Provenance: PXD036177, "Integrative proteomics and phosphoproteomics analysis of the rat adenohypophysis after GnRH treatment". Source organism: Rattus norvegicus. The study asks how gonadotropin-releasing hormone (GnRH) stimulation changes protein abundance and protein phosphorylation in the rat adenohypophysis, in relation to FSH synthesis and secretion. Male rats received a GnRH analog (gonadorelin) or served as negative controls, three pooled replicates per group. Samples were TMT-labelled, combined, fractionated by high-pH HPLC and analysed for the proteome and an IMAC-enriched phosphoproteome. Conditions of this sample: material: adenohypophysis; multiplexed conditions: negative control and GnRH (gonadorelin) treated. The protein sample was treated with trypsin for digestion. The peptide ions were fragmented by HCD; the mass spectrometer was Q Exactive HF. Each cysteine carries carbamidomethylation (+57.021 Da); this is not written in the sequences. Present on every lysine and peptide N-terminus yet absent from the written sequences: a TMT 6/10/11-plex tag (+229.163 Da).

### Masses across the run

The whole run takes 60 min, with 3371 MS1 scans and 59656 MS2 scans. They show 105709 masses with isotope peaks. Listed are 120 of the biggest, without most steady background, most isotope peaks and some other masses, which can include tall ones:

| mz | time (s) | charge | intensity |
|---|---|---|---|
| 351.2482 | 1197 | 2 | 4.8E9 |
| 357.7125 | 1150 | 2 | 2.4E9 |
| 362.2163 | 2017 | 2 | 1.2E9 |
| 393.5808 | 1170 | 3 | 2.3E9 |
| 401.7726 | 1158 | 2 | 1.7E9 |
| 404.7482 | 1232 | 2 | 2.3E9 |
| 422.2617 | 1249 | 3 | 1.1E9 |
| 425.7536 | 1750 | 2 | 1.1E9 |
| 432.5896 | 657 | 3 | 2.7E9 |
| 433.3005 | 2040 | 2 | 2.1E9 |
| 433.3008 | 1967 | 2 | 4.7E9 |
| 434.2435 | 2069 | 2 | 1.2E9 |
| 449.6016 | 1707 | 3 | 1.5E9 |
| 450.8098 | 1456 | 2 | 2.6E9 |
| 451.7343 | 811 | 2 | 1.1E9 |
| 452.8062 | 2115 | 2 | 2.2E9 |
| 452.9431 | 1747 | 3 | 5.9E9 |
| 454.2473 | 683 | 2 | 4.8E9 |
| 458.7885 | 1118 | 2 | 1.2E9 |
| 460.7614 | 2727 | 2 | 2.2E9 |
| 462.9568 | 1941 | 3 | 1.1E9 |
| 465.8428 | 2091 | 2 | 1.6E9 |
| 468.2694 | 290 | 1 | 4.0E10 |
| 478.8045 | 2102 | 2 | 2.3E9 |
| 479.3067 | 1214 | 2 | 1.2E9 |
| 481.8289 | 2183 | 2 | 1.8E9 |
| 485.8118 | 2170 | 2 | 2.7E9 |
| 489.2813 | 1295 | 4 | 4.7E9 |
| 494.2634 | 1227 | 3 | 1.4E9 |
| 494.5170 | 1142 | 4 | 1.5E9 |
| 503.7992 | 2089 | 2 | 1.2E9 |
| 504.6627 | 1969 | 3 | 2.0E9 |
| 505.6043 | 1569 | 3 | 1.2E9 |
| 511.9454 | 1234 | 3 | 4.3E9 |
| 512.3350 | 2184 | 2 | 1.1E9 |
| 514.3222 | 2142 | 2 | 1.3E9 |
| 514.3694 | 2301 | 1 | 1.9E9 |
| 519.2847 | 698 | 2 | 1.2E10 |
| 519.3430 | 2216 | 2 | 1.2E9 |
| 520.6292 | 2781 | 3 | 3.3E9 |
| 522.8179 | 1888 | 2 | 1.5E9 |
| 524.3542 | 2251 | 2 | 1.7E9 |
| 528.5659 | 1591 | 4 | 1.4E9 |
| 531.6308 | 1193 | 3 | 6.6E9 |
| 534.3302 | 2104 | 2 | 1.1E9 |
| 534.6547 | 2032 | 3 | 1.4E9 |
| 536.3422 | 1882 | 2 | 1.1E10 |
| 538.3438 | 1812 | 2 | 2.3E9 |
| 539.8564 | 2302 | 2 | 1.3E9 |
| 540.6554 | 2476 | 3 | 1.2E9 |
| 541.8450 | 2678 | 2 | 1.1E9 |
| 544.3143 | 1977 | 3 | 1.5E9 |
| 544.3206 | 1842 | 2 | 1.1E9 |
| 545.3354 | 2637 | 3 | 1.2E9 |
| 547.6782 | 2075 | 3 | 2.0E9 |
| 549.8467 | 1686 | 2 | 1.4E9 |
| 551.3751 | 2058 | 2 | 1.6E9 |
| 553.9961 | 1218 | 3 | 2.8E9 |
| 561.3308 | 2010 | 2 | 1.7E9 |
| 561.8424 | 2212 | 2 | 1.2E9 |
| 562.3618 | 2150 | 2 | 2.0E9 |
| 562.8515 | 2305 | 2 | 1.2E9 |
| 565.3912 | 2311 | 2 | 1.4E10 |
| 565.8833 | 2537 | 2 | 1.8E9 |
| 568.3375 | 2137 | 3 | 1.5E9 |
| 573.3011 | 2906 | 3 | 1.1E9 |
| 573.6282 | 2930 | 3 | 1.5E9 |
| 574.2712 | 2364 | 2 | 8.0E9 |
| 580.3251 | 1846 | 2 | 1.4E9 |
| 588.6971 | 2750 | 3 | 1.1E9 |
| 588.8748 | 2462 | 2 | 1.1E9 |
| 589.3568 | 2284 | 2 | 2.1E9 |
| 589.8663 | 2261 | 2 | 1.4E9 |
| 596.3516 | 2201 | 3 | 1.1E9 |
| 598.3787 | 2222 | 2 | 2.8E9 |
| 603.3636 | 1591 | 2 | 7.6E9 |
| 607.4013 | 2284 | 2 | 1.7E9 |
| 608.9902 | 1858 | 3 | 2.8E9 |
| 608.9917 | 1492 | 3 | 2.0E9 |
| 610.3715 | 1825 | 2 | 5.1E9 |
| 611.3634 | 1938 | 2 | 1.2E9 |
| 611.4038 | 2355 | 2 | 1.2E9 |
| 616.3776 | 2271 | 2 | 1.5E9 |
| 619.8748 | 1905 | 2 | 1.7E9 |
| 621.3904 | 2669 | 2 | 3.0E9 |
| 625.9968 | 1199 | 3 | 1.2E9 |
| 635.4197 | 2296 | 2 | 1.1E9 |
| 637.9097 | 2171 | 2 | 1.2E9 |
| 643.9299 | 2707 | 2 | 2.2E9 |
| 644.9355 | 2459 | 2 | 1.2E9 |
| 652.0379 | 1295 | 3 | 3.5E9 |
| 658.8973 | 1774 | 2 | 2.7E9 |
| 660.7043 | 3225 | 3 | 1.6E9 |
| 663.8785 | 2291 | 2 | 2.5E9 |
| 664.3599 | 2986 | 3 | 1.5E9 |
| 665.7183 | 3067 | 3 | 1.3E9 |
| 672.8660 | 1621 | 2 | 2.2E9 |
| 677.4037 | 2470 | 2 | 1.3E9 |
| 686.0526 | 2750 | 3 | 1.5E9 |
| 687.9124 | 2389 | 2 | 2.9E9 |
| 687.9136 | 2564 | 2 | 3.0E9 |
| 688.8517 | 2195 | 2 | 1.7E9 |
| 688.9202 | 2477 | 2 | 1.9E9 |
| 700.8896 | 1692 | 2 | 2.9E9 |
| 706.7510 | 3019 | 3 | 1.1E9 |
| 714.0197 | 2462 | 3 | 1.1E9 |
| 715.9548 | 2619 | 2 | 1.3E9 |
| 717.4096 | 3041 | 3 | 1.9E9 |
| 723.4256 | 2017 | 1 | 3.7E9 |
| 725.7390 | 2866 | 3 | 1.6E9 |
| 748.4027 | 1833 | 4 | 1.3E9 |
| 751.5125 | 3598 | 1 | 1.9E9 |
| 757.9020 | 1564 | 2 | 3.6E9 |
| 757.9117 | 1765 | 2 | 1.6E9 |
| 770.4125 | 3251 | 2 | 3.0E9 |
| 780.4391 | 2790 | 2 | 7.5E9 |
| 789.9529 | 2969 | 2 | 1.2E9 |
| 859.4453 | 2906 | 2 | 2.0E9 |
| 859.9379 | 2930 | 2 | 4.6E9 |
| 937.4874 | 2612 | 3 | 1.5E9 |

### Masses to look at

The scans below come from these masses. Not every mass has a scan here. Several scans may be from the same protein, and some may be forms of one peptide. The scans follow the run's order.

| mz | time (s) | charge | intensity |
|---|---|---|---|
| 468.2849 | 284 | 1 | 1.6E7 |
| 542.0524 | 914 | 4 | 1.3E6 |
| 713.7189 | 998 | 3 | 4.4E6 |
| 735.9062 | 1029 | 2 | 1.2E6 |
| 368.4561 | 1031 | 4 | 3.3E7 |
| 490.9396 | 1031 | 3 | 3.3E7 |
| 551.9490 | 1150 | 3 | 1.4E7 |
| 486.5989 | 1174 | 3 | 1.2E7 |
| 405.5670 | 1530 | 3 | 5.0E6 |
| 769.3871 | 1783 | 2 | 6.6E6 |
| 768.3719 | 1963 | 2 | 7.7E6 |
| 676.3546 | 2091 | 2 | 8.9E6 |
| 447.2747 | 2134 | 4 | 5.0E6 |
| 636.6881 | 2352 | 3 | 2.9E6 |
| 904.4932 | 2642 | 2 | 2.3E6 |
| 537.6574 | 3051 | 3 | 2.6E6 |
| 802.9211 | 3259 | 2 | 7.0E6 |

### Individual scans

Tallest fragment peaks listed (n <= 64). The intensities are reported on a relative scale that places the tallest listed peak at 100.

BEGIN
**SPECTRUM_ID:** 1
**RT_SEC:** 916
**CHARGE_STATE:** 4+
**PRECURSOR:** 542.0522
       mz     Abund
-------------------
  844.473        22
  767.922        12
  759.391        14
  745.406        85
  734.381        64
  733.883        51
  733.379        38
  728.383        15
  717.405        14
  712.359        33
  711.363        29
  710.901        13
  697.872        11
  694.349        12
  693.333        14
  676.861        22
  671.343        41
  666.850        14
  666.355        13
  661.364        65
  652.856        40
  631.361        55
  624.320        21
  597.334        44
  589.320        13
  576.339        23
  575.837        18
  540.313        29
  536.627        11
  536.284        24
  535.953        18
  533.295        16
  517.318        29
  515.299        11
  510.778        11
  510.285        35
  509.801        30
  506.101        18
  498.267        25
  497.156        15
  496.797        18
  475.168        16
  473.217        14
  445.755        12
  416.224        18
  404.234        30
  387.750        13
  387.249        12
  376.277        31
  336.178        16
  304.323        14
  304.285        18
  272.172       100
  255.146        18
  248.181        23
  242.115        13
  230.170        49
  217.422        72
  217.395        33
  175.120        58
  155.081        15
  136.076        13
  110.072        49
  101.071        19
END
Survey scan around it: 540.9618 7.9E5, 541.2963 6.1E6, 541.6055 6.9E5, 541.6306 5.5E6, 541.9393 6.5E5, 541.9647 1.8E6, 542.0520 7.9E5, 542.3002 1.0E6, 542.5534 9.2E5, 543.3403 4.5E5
Candidate sequences: {"SSINNVQNSHKPEPR": "99%"}
Marked peaks:
ion	m/z
immonium Q	101.071
immonium H	110.072
y1	175.120
whole tag	230.170
y2-NH3	255.146
y2	272.172
b2	404.234
y6++	496.797
y4	498.267
b3	517.318
y7++	540.313
y8++	597.334
b4	631.361
y9-NH3++	652.856
y9++	661.364
y10++	710.901
b5-NH3	728.383
b5	745.406
y11++	767.922
b6	844.473

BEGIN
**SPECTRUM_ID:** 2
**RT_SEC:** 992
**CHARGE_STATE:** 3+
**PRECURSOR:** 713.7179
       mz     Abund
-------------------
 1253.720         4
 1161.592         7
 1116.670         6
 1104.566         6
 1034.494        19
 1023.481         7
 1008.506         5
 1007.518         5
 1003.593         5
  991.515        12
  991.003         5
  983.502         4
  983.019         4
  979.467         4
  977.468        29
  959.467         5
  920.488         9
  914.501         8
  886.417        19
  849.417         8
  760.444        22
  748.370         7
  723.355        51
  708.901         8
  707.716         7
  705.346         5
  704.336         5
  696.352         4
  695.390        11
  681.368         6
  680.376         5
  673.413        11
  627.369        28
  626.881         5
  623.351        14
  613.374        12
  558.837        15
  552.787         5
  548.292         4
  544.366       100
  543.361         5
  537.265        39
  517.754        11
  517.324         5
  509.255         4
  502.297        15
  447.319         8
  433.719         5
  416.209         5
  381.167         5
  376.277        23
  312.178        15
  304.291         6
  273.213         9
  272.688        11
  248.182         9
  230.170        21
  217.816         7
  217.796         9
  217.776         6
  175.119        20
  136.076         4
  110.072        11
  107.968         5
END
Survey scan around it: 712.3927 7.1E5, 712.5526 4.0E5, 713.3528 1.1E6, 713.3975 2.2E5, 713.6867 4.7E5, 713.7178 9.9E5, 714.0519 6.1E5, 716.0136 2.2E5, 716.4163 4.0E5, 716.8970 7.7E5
Candidate sequences: {"SKAEELHYPQGEHR": "80%"}
Marked peaks:
ion	m/z
immonium H	110.072
immonium Y	136.076
y1	175.119
whole tag	230.170
y2	312.178
b5++	502.297
b6++	558.837
b7++	627.369
y6-H2O	705.346
prec-H2O+++	707.716
b8++	708.901
y6	723.355
y7	886.417
b12++	914.501
b13++	983.019
b5	1003.593
y8	1023.481
b6	1116.670
b7	1253.720

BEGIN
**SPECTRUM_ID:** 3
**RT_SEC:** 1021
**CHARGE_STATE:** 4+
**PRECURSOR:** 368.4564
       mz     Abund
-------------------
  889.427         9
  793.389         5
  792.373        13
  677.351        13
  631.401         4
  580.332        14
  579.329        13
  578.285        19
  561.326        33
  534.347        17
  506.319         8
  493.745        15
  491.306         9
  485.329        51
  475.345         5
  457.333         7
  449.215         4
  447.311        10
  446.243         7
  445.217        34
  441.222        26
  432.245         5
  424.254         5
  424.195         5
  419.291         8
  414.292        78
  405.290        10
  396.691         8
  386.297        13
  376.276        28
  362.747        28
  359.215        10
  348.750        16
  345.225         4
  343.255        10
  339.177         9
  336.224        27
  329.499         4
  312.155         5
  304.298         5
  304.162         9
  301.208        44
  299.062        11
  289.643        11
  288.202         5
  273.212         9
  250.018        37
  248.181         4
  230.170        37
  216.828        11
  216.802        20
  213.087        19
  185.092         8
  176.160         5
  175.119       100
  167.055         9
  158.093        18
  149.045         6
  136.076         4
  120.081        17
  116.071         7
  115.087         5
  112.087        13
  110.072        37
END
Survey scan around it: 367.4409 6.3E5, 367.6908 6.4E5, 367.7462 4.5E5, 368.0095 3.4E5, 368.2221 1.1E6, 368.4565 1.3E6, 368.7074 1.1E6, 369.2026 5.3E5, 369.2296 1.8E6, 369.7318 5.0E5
Candidate sequences: {"ALAPPDVHHER": "99%"}
Marked peaks:
ion	m/z
immonium H	110.072
immonium R-NH3	112.087
y1-NH3	158.093
y1	175.119
internal PD-CO	185.092
internal PD	213.087
whole tag	230.170
a1	273.212
y4++	289.643
b1	301.208
y2	304.162
internal PDV	312.155
y8+++	329.499
y5++	339.177
a2	386.297
y6++	396.691
b2	414.292
y3-NH3	424.195
y3	441.222
y7++	445.217
internal PDVH	449.215
a3	457.333
b3	485.329
y8++	493.745
y4	578.285
y5	677.351
y6	792.373
y7	889.427

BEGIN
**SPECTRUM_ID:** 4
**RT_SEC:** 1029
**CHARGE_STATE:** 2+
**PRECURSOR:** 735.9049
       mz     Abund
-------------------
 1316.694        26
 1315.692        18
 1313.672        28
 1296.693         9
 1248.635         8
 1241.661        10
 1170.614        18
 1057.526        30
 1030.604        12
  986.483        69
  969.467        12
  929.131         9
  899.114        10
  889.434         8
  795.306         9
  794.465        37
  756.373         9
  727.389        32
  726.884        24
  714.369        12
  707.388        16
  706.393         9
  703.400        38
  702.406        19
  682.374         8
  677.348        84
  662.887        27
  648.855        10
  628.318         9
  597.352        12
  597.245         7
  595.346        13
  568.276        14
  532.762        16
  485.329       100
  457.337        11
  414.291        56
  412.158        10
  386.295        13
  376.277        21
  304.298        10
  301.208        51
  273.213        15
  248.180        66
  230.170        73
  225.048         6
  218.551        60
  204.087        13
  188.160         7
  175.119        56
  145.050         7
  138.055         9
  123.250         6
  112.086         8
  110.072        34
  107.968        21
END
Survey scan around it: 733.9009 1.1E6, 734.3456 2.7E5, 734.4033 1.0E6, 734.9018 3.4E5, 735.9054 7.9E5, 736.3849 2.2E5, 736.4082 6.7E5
Same neutral mass as scan 3, at another charge and at about the same time. Shared peaks include that scan's b1, b2, b3, y1, y5 and y7.
Candidate sequences: {"ALAPPDVHHER": "99%"}
Marked peaks:
ion	m/z
immonium H	110.072
immonium R-NH3	112.086
y1	175.119
whole tag	230.170
a1	273.213
b1	301.208
a2	386.295
b2	414.291
a3	457.337
b3	485.329
b10++	648.855
y5	677.348
prec-NH3++	727.389
b6	794.465
y7	889.434
y8-NH3	969.467
y8	986.483
b8	1030.604
y9	1057.526
y10	1170.614
b10	1296.693

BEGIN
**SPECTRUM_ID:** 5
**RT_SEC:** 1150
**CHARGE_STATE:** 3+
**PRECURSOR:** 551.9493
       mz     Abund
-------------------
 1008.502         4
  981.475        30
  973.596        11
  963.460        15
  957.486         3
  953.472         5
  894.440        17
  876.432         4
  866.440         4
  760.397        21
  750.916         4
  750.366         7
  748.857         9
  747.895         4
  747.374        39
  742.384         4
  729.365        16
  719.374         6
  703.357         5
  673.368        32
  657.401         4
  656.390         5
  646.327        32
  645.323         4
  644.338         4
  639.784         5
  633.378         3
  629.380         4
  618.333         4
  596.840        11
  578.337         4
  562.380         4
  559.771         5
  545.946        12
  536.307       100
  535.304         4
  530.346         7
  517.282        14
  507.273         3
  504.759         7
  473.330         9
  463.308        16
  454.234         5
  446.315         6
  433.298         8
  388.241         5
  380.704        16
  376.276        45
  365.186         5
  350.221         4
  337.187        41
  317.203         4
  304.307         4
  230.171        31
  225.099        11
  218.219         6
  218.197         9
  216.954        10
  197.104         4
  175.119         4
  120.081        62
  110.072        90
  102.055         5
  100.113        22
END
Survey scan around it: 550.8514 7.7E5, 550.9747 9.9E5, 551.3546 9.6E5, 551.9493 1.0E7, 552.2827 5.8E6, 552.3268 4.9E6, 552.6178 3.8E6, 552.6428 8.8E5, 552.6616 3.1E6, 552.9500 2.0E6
Candidate sequences: {"SAEETFSHCK": "99%"}
Marked peaks:
ion	m/z
immonium E	102.055
immonium H	110.072
immonium F	120.081
internal SH-CO	197.104
internal SH	225.099
whole tag	230.171
b1	317.203
y3++	337.187
y1	376.276
y4++	380.704
b2	388.241
y5++	454.234
y6++	504.759
b3	517.282
y2	536.307
prec-H2O+++	545.946
b8++	559.771
a4	618.333
b9++	639.784
b4	646.327
y3	673.368
a5	719.374
b5-H2O	729.365
y4-H2O	742.384
b5	747.374
y4	760.397
b6-H2O	876.432
b6	894.440
b7-H2O	963.460
b7	981.475

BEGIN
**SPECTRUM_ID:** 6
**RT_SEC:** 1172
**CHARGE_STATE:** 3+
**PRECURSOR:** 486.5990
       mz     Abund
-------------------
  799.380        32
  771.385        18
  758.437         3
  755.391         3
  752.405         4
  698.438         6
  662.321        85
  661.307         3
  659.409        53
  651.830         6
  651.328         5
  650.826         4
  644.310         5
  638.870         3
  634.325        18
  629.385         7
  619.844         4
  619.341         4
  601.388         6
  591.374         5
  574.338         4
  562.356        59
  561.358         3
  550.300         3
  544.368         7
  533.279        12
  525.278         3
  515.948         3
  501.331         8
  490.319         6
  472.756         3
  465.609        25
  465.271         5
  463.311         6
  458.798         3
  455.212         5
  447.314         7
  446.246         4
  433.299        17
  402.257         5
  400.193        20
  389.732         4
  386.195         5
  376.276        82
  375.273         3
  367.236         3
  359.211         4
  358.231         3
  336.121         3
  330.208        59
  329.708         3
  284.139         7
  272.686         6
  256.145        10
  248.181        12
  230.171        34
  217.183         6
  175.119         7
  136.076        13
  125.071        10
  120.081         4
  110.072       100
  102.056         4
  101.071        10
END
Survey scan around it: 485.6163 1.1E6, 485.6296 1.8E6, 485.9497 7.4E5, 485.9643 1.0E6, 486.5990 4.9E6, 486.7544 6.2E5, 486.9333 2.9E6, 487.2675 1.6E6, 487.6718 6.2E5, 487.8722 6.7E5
Candidate sequences: {"ESSEHPWK": "99%"}
Marked peaks:
ion	m/z
immonium E	102.056
immonium H	110.072
whole tag	230.171
internal PW-CO	256.145
internal PW	284.139
y3++	330.208
b1	359.211
y1	376.276
b5++	400.193
b2	446.246
b3	533.279
y2	562.356
a4	634.325
b4-H2O	644.310
y3	659.409
b4	662.321
a5	771.385
b5	799.380
Another precursor seems to contribute: ATVQQPGPAK, charge 3, m/z 485.63; its peaks: b2 402.257, y2 447.314, y3 544.368, y4 601.388, b4 629.385, y5 698.438

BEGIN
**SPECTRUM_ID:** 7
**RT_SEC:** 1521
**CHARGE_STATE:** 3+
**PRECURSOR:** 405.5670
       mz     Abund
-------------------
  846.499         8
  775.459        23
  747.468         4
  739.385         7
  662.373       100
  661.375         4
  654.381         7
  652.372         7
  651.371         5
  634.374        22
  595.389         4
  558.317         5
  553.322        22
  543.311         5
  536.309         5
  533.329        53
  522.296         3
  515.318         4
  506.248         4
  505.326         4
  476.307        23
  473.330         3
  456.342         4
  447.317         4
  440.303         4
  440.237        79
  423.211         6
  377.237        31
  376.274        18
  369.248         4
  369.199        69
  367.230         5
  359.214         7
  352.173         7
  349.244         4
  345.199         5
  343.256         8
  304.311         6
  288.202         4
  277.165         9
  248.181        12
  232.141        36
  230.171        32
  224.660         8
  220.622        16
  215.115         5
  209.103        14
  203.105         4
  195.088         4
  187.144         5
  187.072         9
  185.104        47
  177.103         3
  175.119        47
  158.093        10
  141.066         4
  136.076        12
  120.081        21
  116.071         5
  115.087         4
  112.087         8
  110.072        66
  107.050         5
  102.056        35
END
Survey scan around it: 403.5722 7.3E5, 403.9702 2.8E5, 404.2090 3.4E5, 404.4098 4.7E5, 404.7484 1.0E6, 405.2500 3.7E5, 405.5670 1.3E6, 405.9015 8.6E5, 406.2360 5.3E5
Candidate sequences: {"FVGELAHGR": "99%"}
Marked peaks:
ion	m/z
immonium E	102.056
immonium H	110.072
immonium R-NH3	112.087
immonium F	120.081
y1-NH3	158.093
y1	175.119
y3++	185.104
internal GE	187.072
internal HG	195.088
internal AH	209.103
y2-NH3	215.115
y4++	220.622
whole tag	230.171
y2	232.141
y5++	277.165
a1	349.244
y3-NH3	352.173
y3	369.199
b1	377.237
y4-NH3	423.211
y4	440.237
b2	476.307
b3-H2O	515.318
b3	533.329
y5	553.322
a4	634.374
b4	662.373
y7	739.385
b5	775.459
b6	846.499

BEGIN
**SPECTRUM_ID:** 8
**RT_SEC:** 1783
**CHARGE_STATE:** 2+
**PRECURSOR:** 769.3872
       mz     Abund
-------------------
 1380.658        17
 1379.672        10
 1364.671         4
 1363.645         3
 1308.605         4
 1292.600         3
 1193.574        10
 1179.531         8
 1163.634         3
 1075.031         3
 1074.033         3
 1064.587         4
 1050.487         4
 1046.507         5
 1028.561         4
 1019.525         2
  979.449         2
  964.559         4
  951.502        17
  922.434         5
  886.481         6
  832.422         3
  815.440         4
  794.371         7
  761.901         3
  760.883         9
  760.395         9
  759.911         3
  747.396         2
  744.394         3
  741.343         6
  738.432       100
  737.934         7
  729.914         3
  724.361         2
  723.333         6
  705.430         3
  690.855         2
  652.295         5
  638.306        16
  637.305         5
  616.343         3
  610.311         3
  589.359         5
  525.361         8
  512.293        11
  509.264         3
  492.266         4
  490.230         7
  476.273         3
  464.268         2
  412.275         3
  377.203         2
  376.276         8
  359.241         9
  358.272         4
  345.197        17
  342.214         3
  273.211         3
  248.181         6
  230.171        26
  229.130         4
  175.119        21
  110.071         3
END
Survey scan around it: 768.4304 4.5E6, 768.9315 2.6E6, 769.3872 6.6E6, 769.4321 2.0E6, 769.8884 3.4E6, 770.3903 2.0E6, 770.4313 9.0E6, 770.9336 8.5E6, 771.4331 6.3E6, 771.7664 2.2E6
Candidate sequences: {"DFCAAQGAELAR": "99%"}
Marked peaks:
ion	m/z
y1	175.119
y2-NH3	229.130
whole tag	230.171
y3-NH3	342.214
b1	345.197
y3	359.241
a2	464.268
b2	492.266
y6	616.343
b3	652.295
b4	723.333
y7	744.394
b5	794.371
y8	815.440
y9	886.481
b6	922.434
b7	979.449
y10	1046.507
b8	1050.487
b9	1179.531
y11	1193.574
b10	1292.600
b11	1363.645

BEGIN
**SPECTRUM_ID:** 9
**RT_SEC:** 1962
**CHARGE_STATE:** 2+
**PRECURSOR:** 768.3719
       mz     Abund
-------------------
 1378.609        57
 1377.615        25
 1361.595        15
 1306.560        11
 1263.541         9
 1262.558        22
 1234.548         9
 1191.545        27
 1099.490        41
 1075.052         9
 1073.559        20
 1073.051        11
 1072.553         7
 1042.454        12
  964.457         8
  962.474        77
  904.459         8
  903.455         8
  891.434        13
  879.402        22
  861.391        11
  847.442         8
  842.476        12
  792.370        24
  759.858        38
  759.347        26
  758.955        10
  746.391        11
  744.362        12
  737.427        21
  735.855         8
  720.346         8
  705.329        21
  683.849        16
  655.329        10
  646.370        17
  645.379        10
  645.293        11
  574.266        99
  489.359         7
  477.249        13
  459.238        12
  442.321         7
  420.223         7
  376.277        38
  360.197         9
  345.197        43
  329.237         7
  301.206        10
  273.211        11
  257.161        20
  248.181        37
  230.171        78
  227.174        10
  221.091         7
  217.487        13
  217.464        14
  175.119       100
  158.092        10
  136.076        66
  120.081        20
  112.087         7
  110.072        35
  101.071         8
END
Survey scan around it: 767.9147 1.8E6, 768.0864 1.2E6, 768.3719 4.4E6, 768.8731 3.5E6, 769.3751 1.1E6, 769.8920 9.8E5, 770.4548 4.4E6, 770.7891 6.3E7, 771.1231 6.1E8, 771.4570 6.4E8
Candidate sequences: {"DNDAFSYGYVR": "99%"}
Marked peaks:
ion	m/z
immonium R-NH3	112.087
immonium F	120.081
immonium Y	136.076
y1-NH3	158.092
y1	175.119
internal YG	221.091
whole tag	230.171
y2-NH3	257.161
b1	345.197
y3-NH3	420.223
b2	459.238
y4-NH3	477.249
b3	574.266
b4	645.293
y6	744.362
prec-NH3++	759.858
b5	792.370
b6-H2O	861.391
b6	879.402
y7	891.434
y8	962.474
b7	1042.454
b8	1099.490
y10	1191.545
a9	1234.548
b9	1262.558
b10	1361.595

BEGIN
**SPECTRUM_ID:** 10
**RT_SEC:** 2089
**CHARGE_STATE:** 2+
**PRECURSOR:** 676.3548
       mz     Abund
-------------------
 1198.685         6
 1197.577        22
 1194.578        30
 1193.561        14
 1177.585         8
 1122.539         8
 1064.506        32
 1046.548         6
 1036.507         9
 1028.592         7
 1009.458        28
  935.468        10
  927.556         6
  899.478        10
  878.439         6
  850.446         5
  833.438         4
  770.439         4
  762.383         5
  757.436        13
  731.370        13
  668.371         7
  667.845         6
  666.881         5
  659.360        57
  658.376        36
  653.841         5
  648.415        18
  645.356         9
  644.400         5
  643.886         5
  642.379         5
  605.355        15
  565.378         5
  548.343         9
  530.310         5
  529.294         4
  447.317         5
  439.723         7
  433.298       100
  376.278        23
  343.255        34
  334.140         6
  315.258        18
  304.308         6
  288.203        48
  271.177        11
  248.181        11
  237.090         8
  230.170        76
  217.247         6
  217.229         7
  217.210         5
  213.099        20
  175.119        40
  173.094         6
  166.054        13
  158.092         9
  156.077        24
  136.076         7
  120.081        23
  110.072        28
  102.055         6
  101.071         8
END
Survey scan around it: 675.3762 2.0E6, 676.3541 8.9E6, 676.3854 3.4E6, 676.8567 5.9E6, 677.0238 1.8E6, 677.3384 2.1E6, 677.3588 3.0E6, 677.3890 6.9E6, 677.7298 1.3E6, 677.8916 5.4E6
Candidate sequences: {"IGCGNFGELR": "99%"}
Marked peaks:
ion	m/z
immonium E	102.055
immonium F	120.081
y1-NH3	158.092
y1	175.119
whole tag	230.170
y2-NH3	271.177
y2	288.203
a1	315.258
internal FGE	334.140
b1	343.255
prec-NH3++	667.845
b5	731.370
a6	850.446
b6	878.439
b7	935.468
y9	1009.458
a8	1036.507
b8	1064.506
b9	1177.585

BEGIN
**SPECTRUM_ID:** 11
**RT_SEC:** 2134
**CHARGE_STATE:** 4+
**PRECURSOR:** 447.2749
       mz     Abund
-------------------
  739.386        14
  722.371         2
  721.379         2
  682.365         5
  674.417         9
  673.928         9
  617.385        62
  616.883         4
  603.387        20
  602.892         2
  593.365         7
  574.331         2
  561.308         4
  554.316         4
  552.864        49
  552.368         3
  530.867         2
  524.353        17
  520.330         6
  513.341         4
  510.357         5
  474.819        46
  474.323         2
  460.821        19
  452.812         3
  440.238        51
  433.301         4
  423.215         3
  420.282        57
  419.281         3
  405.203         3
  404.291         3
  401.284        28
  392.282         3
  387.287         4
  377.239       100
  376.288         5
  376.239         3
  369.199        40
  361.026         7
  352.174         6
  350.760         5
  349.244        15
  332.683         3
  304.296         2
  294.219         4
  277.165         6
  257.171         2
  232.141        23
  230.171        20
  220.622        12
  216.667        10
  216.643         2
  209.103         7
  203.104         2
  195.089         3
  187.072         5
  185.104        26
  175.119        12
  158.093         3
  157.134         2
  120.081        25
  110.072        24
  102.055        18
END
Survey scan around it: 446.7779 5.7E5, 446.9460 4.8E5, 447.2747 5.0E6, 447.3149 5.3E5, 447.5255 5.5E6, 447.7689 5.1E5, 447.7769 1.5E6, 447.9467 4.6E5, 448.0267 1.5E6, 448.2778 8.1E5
Relative to scan 7, this peptide measures about 571.39 Da heavier. Recurring here: that scan's y1, y2, y3, y3++, y4, y4++, y5++ and y7.
Candidate sequences: {"KLTFVGELAHGR": "99%"}
Marked peaks:
ion	m/z
immonium E	102.055
immonium H	110.072
immonium F	120.081
y1-NH3	158.093
y1	175.119
y3++	185.104
internal GE	187.072
internal HG	195.089
internal AH	209.103
y4++	220.622
whole tag	230.171
y2	232.141
y5++	277.165
b1++	294.219
y6-H2O++	332.683
b2++	350.760
y3-NH3	352.174
y3	369.199
b3-H2O++	392.282
b3++	401.284
y4-NH3	423.215
y4	440.238
b4++	474.819
b5++	524.353
b6++	552.864
b7++	617.385
b8++	673.928
y6	682.365
y7-H2O	721.379
y7	739.386

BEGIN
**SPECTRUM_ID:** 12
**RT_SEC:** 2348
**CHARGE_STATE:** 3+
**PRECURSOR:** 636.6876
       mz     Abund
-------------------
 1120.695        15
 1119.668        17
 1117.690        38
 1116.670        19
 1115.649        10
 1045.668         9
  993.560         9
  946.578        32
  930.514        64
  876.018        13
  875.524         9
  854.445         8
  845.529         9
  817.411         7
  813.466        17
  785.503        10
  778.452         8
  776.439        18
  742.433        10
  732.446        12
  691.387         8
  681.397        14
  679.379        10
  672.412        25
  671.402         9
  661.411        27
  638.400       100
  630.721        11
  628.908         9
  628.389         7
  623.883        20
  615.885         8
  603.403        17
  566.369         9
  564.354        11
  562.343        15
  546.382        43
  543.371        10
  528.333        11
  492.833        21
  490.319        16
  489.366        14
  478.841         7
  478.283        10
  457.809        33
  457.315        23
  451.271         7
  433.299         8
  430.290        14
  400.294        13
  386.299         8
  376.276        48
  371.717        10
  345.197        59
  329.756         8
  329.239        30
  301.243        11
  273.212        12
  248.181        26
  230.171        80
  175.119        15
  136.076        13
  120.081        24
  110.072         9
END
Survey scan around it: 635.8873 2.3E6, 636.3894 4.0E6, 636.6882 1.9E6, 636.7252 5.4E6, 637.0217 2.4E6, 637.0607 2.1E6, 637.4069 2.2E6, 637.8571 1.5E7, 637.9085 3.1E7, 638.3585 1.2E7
Candidate sequences: {"EAQLAALQYEGEK": "90%"}
Marked peaks:
ion	m/z
immonium Y	136.076
whole tag	230.171
y1	376.276
y3	562.343
b4	671.402
y4	691.387
b5	742.433
b6	813.466
y5	854.445

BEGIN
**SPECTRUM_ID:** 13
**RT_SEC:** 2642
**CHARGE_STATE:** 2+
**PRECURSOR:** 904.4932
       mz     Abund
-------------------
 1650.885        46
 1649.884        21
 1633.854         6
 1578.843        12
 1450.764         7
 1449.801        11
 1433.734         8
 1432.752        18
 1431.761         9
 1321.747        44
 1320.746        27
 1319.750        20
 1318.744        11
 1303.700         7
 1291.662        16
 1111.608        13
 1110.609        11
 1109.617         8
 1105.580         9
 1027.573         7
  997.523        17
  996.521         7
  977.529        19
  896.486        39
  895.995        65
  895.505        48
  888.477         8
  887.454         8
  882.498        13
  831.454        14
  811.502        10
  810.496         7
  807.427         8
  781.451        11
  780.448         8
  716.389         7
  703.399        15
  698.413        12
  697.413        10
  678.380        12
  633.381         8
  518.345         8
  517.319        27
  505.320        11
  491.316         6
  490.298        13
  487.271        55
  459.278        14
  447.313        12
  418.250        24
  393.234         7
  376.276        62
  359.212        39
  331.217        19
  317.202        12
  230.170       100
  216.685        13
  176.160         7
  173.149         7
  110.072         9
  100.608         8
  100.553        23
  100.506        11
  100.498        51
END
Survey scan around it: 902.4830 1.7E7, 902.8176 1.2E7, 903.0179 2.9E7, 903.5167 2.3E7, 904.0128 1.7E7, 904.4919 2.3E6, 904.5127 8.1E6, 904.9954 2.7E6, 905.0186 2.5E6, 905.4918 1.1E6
Candidate sequences: {"STVWQGLECAAK": "99%"}
Marked peaks:
ion	m/z
whole tag	230.170
b1	317.202
y1	376.276
b2	418.250
y2	447.313
b3	517.319
y3	518.345
y4	678.380
b4	703.399
y5	807.427
b5	831.454
b6	888.477
y7	977.529
y8	1105.580
y9	1291.662

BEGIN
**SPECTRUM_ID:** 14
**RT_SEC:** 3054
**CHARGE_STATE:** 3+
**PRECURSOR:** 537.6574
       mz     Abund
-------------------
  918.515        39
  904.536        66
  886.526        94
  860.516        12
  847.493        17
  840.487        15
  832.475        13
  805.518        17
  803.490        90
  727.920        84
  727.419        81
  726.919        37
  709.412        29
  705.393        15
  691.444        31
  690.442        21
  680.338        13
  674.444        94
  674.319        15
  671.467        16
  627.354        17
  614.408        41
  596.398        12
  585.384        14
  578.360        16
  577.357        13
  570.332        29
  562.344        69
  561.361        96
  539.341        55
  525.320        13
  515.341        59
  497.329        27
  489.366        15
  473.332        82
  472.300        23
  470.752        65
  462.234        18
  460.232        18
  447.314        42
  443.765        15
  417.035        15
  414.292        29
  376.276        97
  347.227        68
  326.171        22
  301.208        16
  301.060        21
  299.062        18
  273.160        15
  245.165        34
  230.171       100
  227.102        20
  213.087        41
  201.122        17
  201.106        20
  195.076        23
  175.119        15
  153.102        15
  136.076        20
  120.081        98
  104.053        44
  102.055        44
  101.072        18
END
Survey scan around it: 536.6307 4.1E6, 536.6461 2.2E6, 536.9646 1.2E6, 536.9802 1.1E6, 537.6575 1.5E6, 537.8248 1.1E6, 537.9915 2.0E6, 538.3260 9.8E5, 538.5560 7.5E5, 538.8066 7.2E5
Candidate sequences: {"IELFADVVPK with a sodium ion in place of a proton (+21.982 Da); the site is not settled": "90%"}
Marked peaks:
ion	m/z
immonium E	102.055
immonium F	120.081
whole tag	230.171
y1	376.276
b2	472.300
y2	473.332
y8++	570.332
b3	585.384
y4	671.467
b5	803.490

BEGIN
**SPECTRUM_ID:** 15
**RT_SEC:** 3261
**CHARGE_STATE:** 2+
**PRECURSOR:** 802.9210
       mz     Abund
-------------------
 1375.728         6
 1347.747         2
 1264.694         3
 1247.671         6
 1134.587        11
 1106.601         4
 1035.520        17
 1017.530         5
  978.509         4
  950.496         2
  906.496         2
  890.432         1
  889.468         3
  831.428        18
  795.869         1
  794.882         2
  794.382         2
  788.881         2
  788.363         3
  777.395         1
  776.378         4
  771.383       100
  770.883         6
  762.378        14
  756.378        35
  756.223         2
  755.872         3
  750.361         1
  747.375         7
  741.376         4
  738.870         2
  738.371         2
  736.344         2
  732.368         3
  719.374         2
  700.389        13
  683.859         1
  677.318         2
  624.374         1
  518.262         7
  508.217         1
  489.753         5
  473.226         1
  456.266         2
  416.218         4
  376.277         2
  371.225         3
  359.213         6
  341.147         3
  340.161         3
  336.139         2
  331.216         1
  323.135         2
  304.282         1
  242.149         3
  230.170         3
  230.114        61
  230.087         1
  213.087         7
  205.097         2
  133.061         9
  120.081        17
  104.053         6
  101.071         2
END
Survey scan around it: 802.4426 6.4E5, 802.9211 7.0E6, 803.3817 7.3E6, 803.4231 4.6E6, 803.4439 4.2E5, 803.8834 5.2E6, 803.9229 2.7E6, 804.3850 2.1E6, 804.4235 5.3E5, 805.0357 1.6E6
Candidate sequences: {"EPPFMFGVLQPN": "99%"}
Marked peaks:
ion	m/z
immonium Q	101.071
immonium M	104.053
immonium F	120.081
y1	133.061
internal FG	205.097
y2-NH3	213.087
y2	230.114
whole tag	230.170
internal LQ	242.149
a1	331.216
internal MFG	336.139
y3-H2O	340.161
y3-NH3	341.147
b1	359.213
b2	456.266
internal PPFM	473.226
b4	700.389
b5	831.428
b7	1035.520
b8	1134.587
b9	1247.671
b10	1375.728

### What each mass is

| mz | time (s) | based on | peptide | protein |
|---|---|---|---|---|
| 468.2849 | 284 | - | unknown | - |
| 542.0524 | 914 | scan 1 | SSINNVQNSHKPEPR | Man1b1 |
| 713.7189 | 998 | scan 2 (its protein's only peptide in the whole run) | SKAEELHYPQGEHR (uncertain) | Rcn2, if the peptide is right (rests on one peptide) |
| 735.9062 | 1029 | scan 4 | ALAPPDVHHER | Slc30a7 |
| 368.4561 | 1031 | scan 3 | ALAPPDVHHER | Slc30a7 |
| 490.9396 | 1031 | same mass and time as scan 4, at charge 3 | ALAPPDVHHER | Slc30a7 |
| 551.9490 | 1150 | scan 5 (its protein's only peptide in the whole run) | SAEETFSHCK | Prmt3 (rests on one peptide) |
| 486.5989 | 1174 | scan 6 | ESSEHPWK | Clec2d3 (or a close relative) |
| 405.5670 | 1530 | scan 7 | FVGELAHGR | Man1b1 |
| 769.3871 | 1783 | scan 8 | DFCAAQGAELAR | Clec2d3 |
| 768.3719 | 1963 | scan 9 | DNDAFSYGYVR | Slc30a7 |
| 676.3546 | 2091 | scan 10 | IGCGNFGELR | Csnk1g2 (or a close relative) |
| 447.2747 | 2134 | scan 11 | KLTFVGELAHGR | Man1b1 |
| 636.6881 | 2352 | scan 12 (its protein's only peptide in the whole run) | EAQLAALQYEGEK | Lrch3 (rests on one peptide) |
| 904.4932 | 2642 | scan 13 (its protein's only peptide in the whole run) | STVWQGLECAAK | Spart (rests on one peptide) |
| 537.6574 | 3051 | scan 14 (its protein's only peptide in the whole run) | IELFADVVPK with a sodium ion in place of a proton (+21.982 Da) (unlocalised) | Ppih (rests on one peptide) |
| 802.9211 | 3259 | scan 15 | EPPFMFGVLQPN | Apmap |

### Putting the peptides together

- Scans 1, 7 and 11: 3 peptides of Endoplasmic reticulum mannosyl-oligosaccharide 1,2-alpha-mannosidase (Man1b1, B2GUY0). These scans cover residues 464-475 and 597-611 of its 657 residues.
- Scans 3, 4 and 9: 2 peptides of Zinc transporter 7 (Slc30a7, Q5BJM8). These scans cover residues 92-102 and 130-140 of its 378 residues.
- Scans 6 and 8: 2 peptides of C-type lectin domain family 2 member D3 (Clec2d3, A4KWA6). These scans cover residues 156-167 and 193-200 of its 252 residues. 1 of the peptides could also come from a close relative.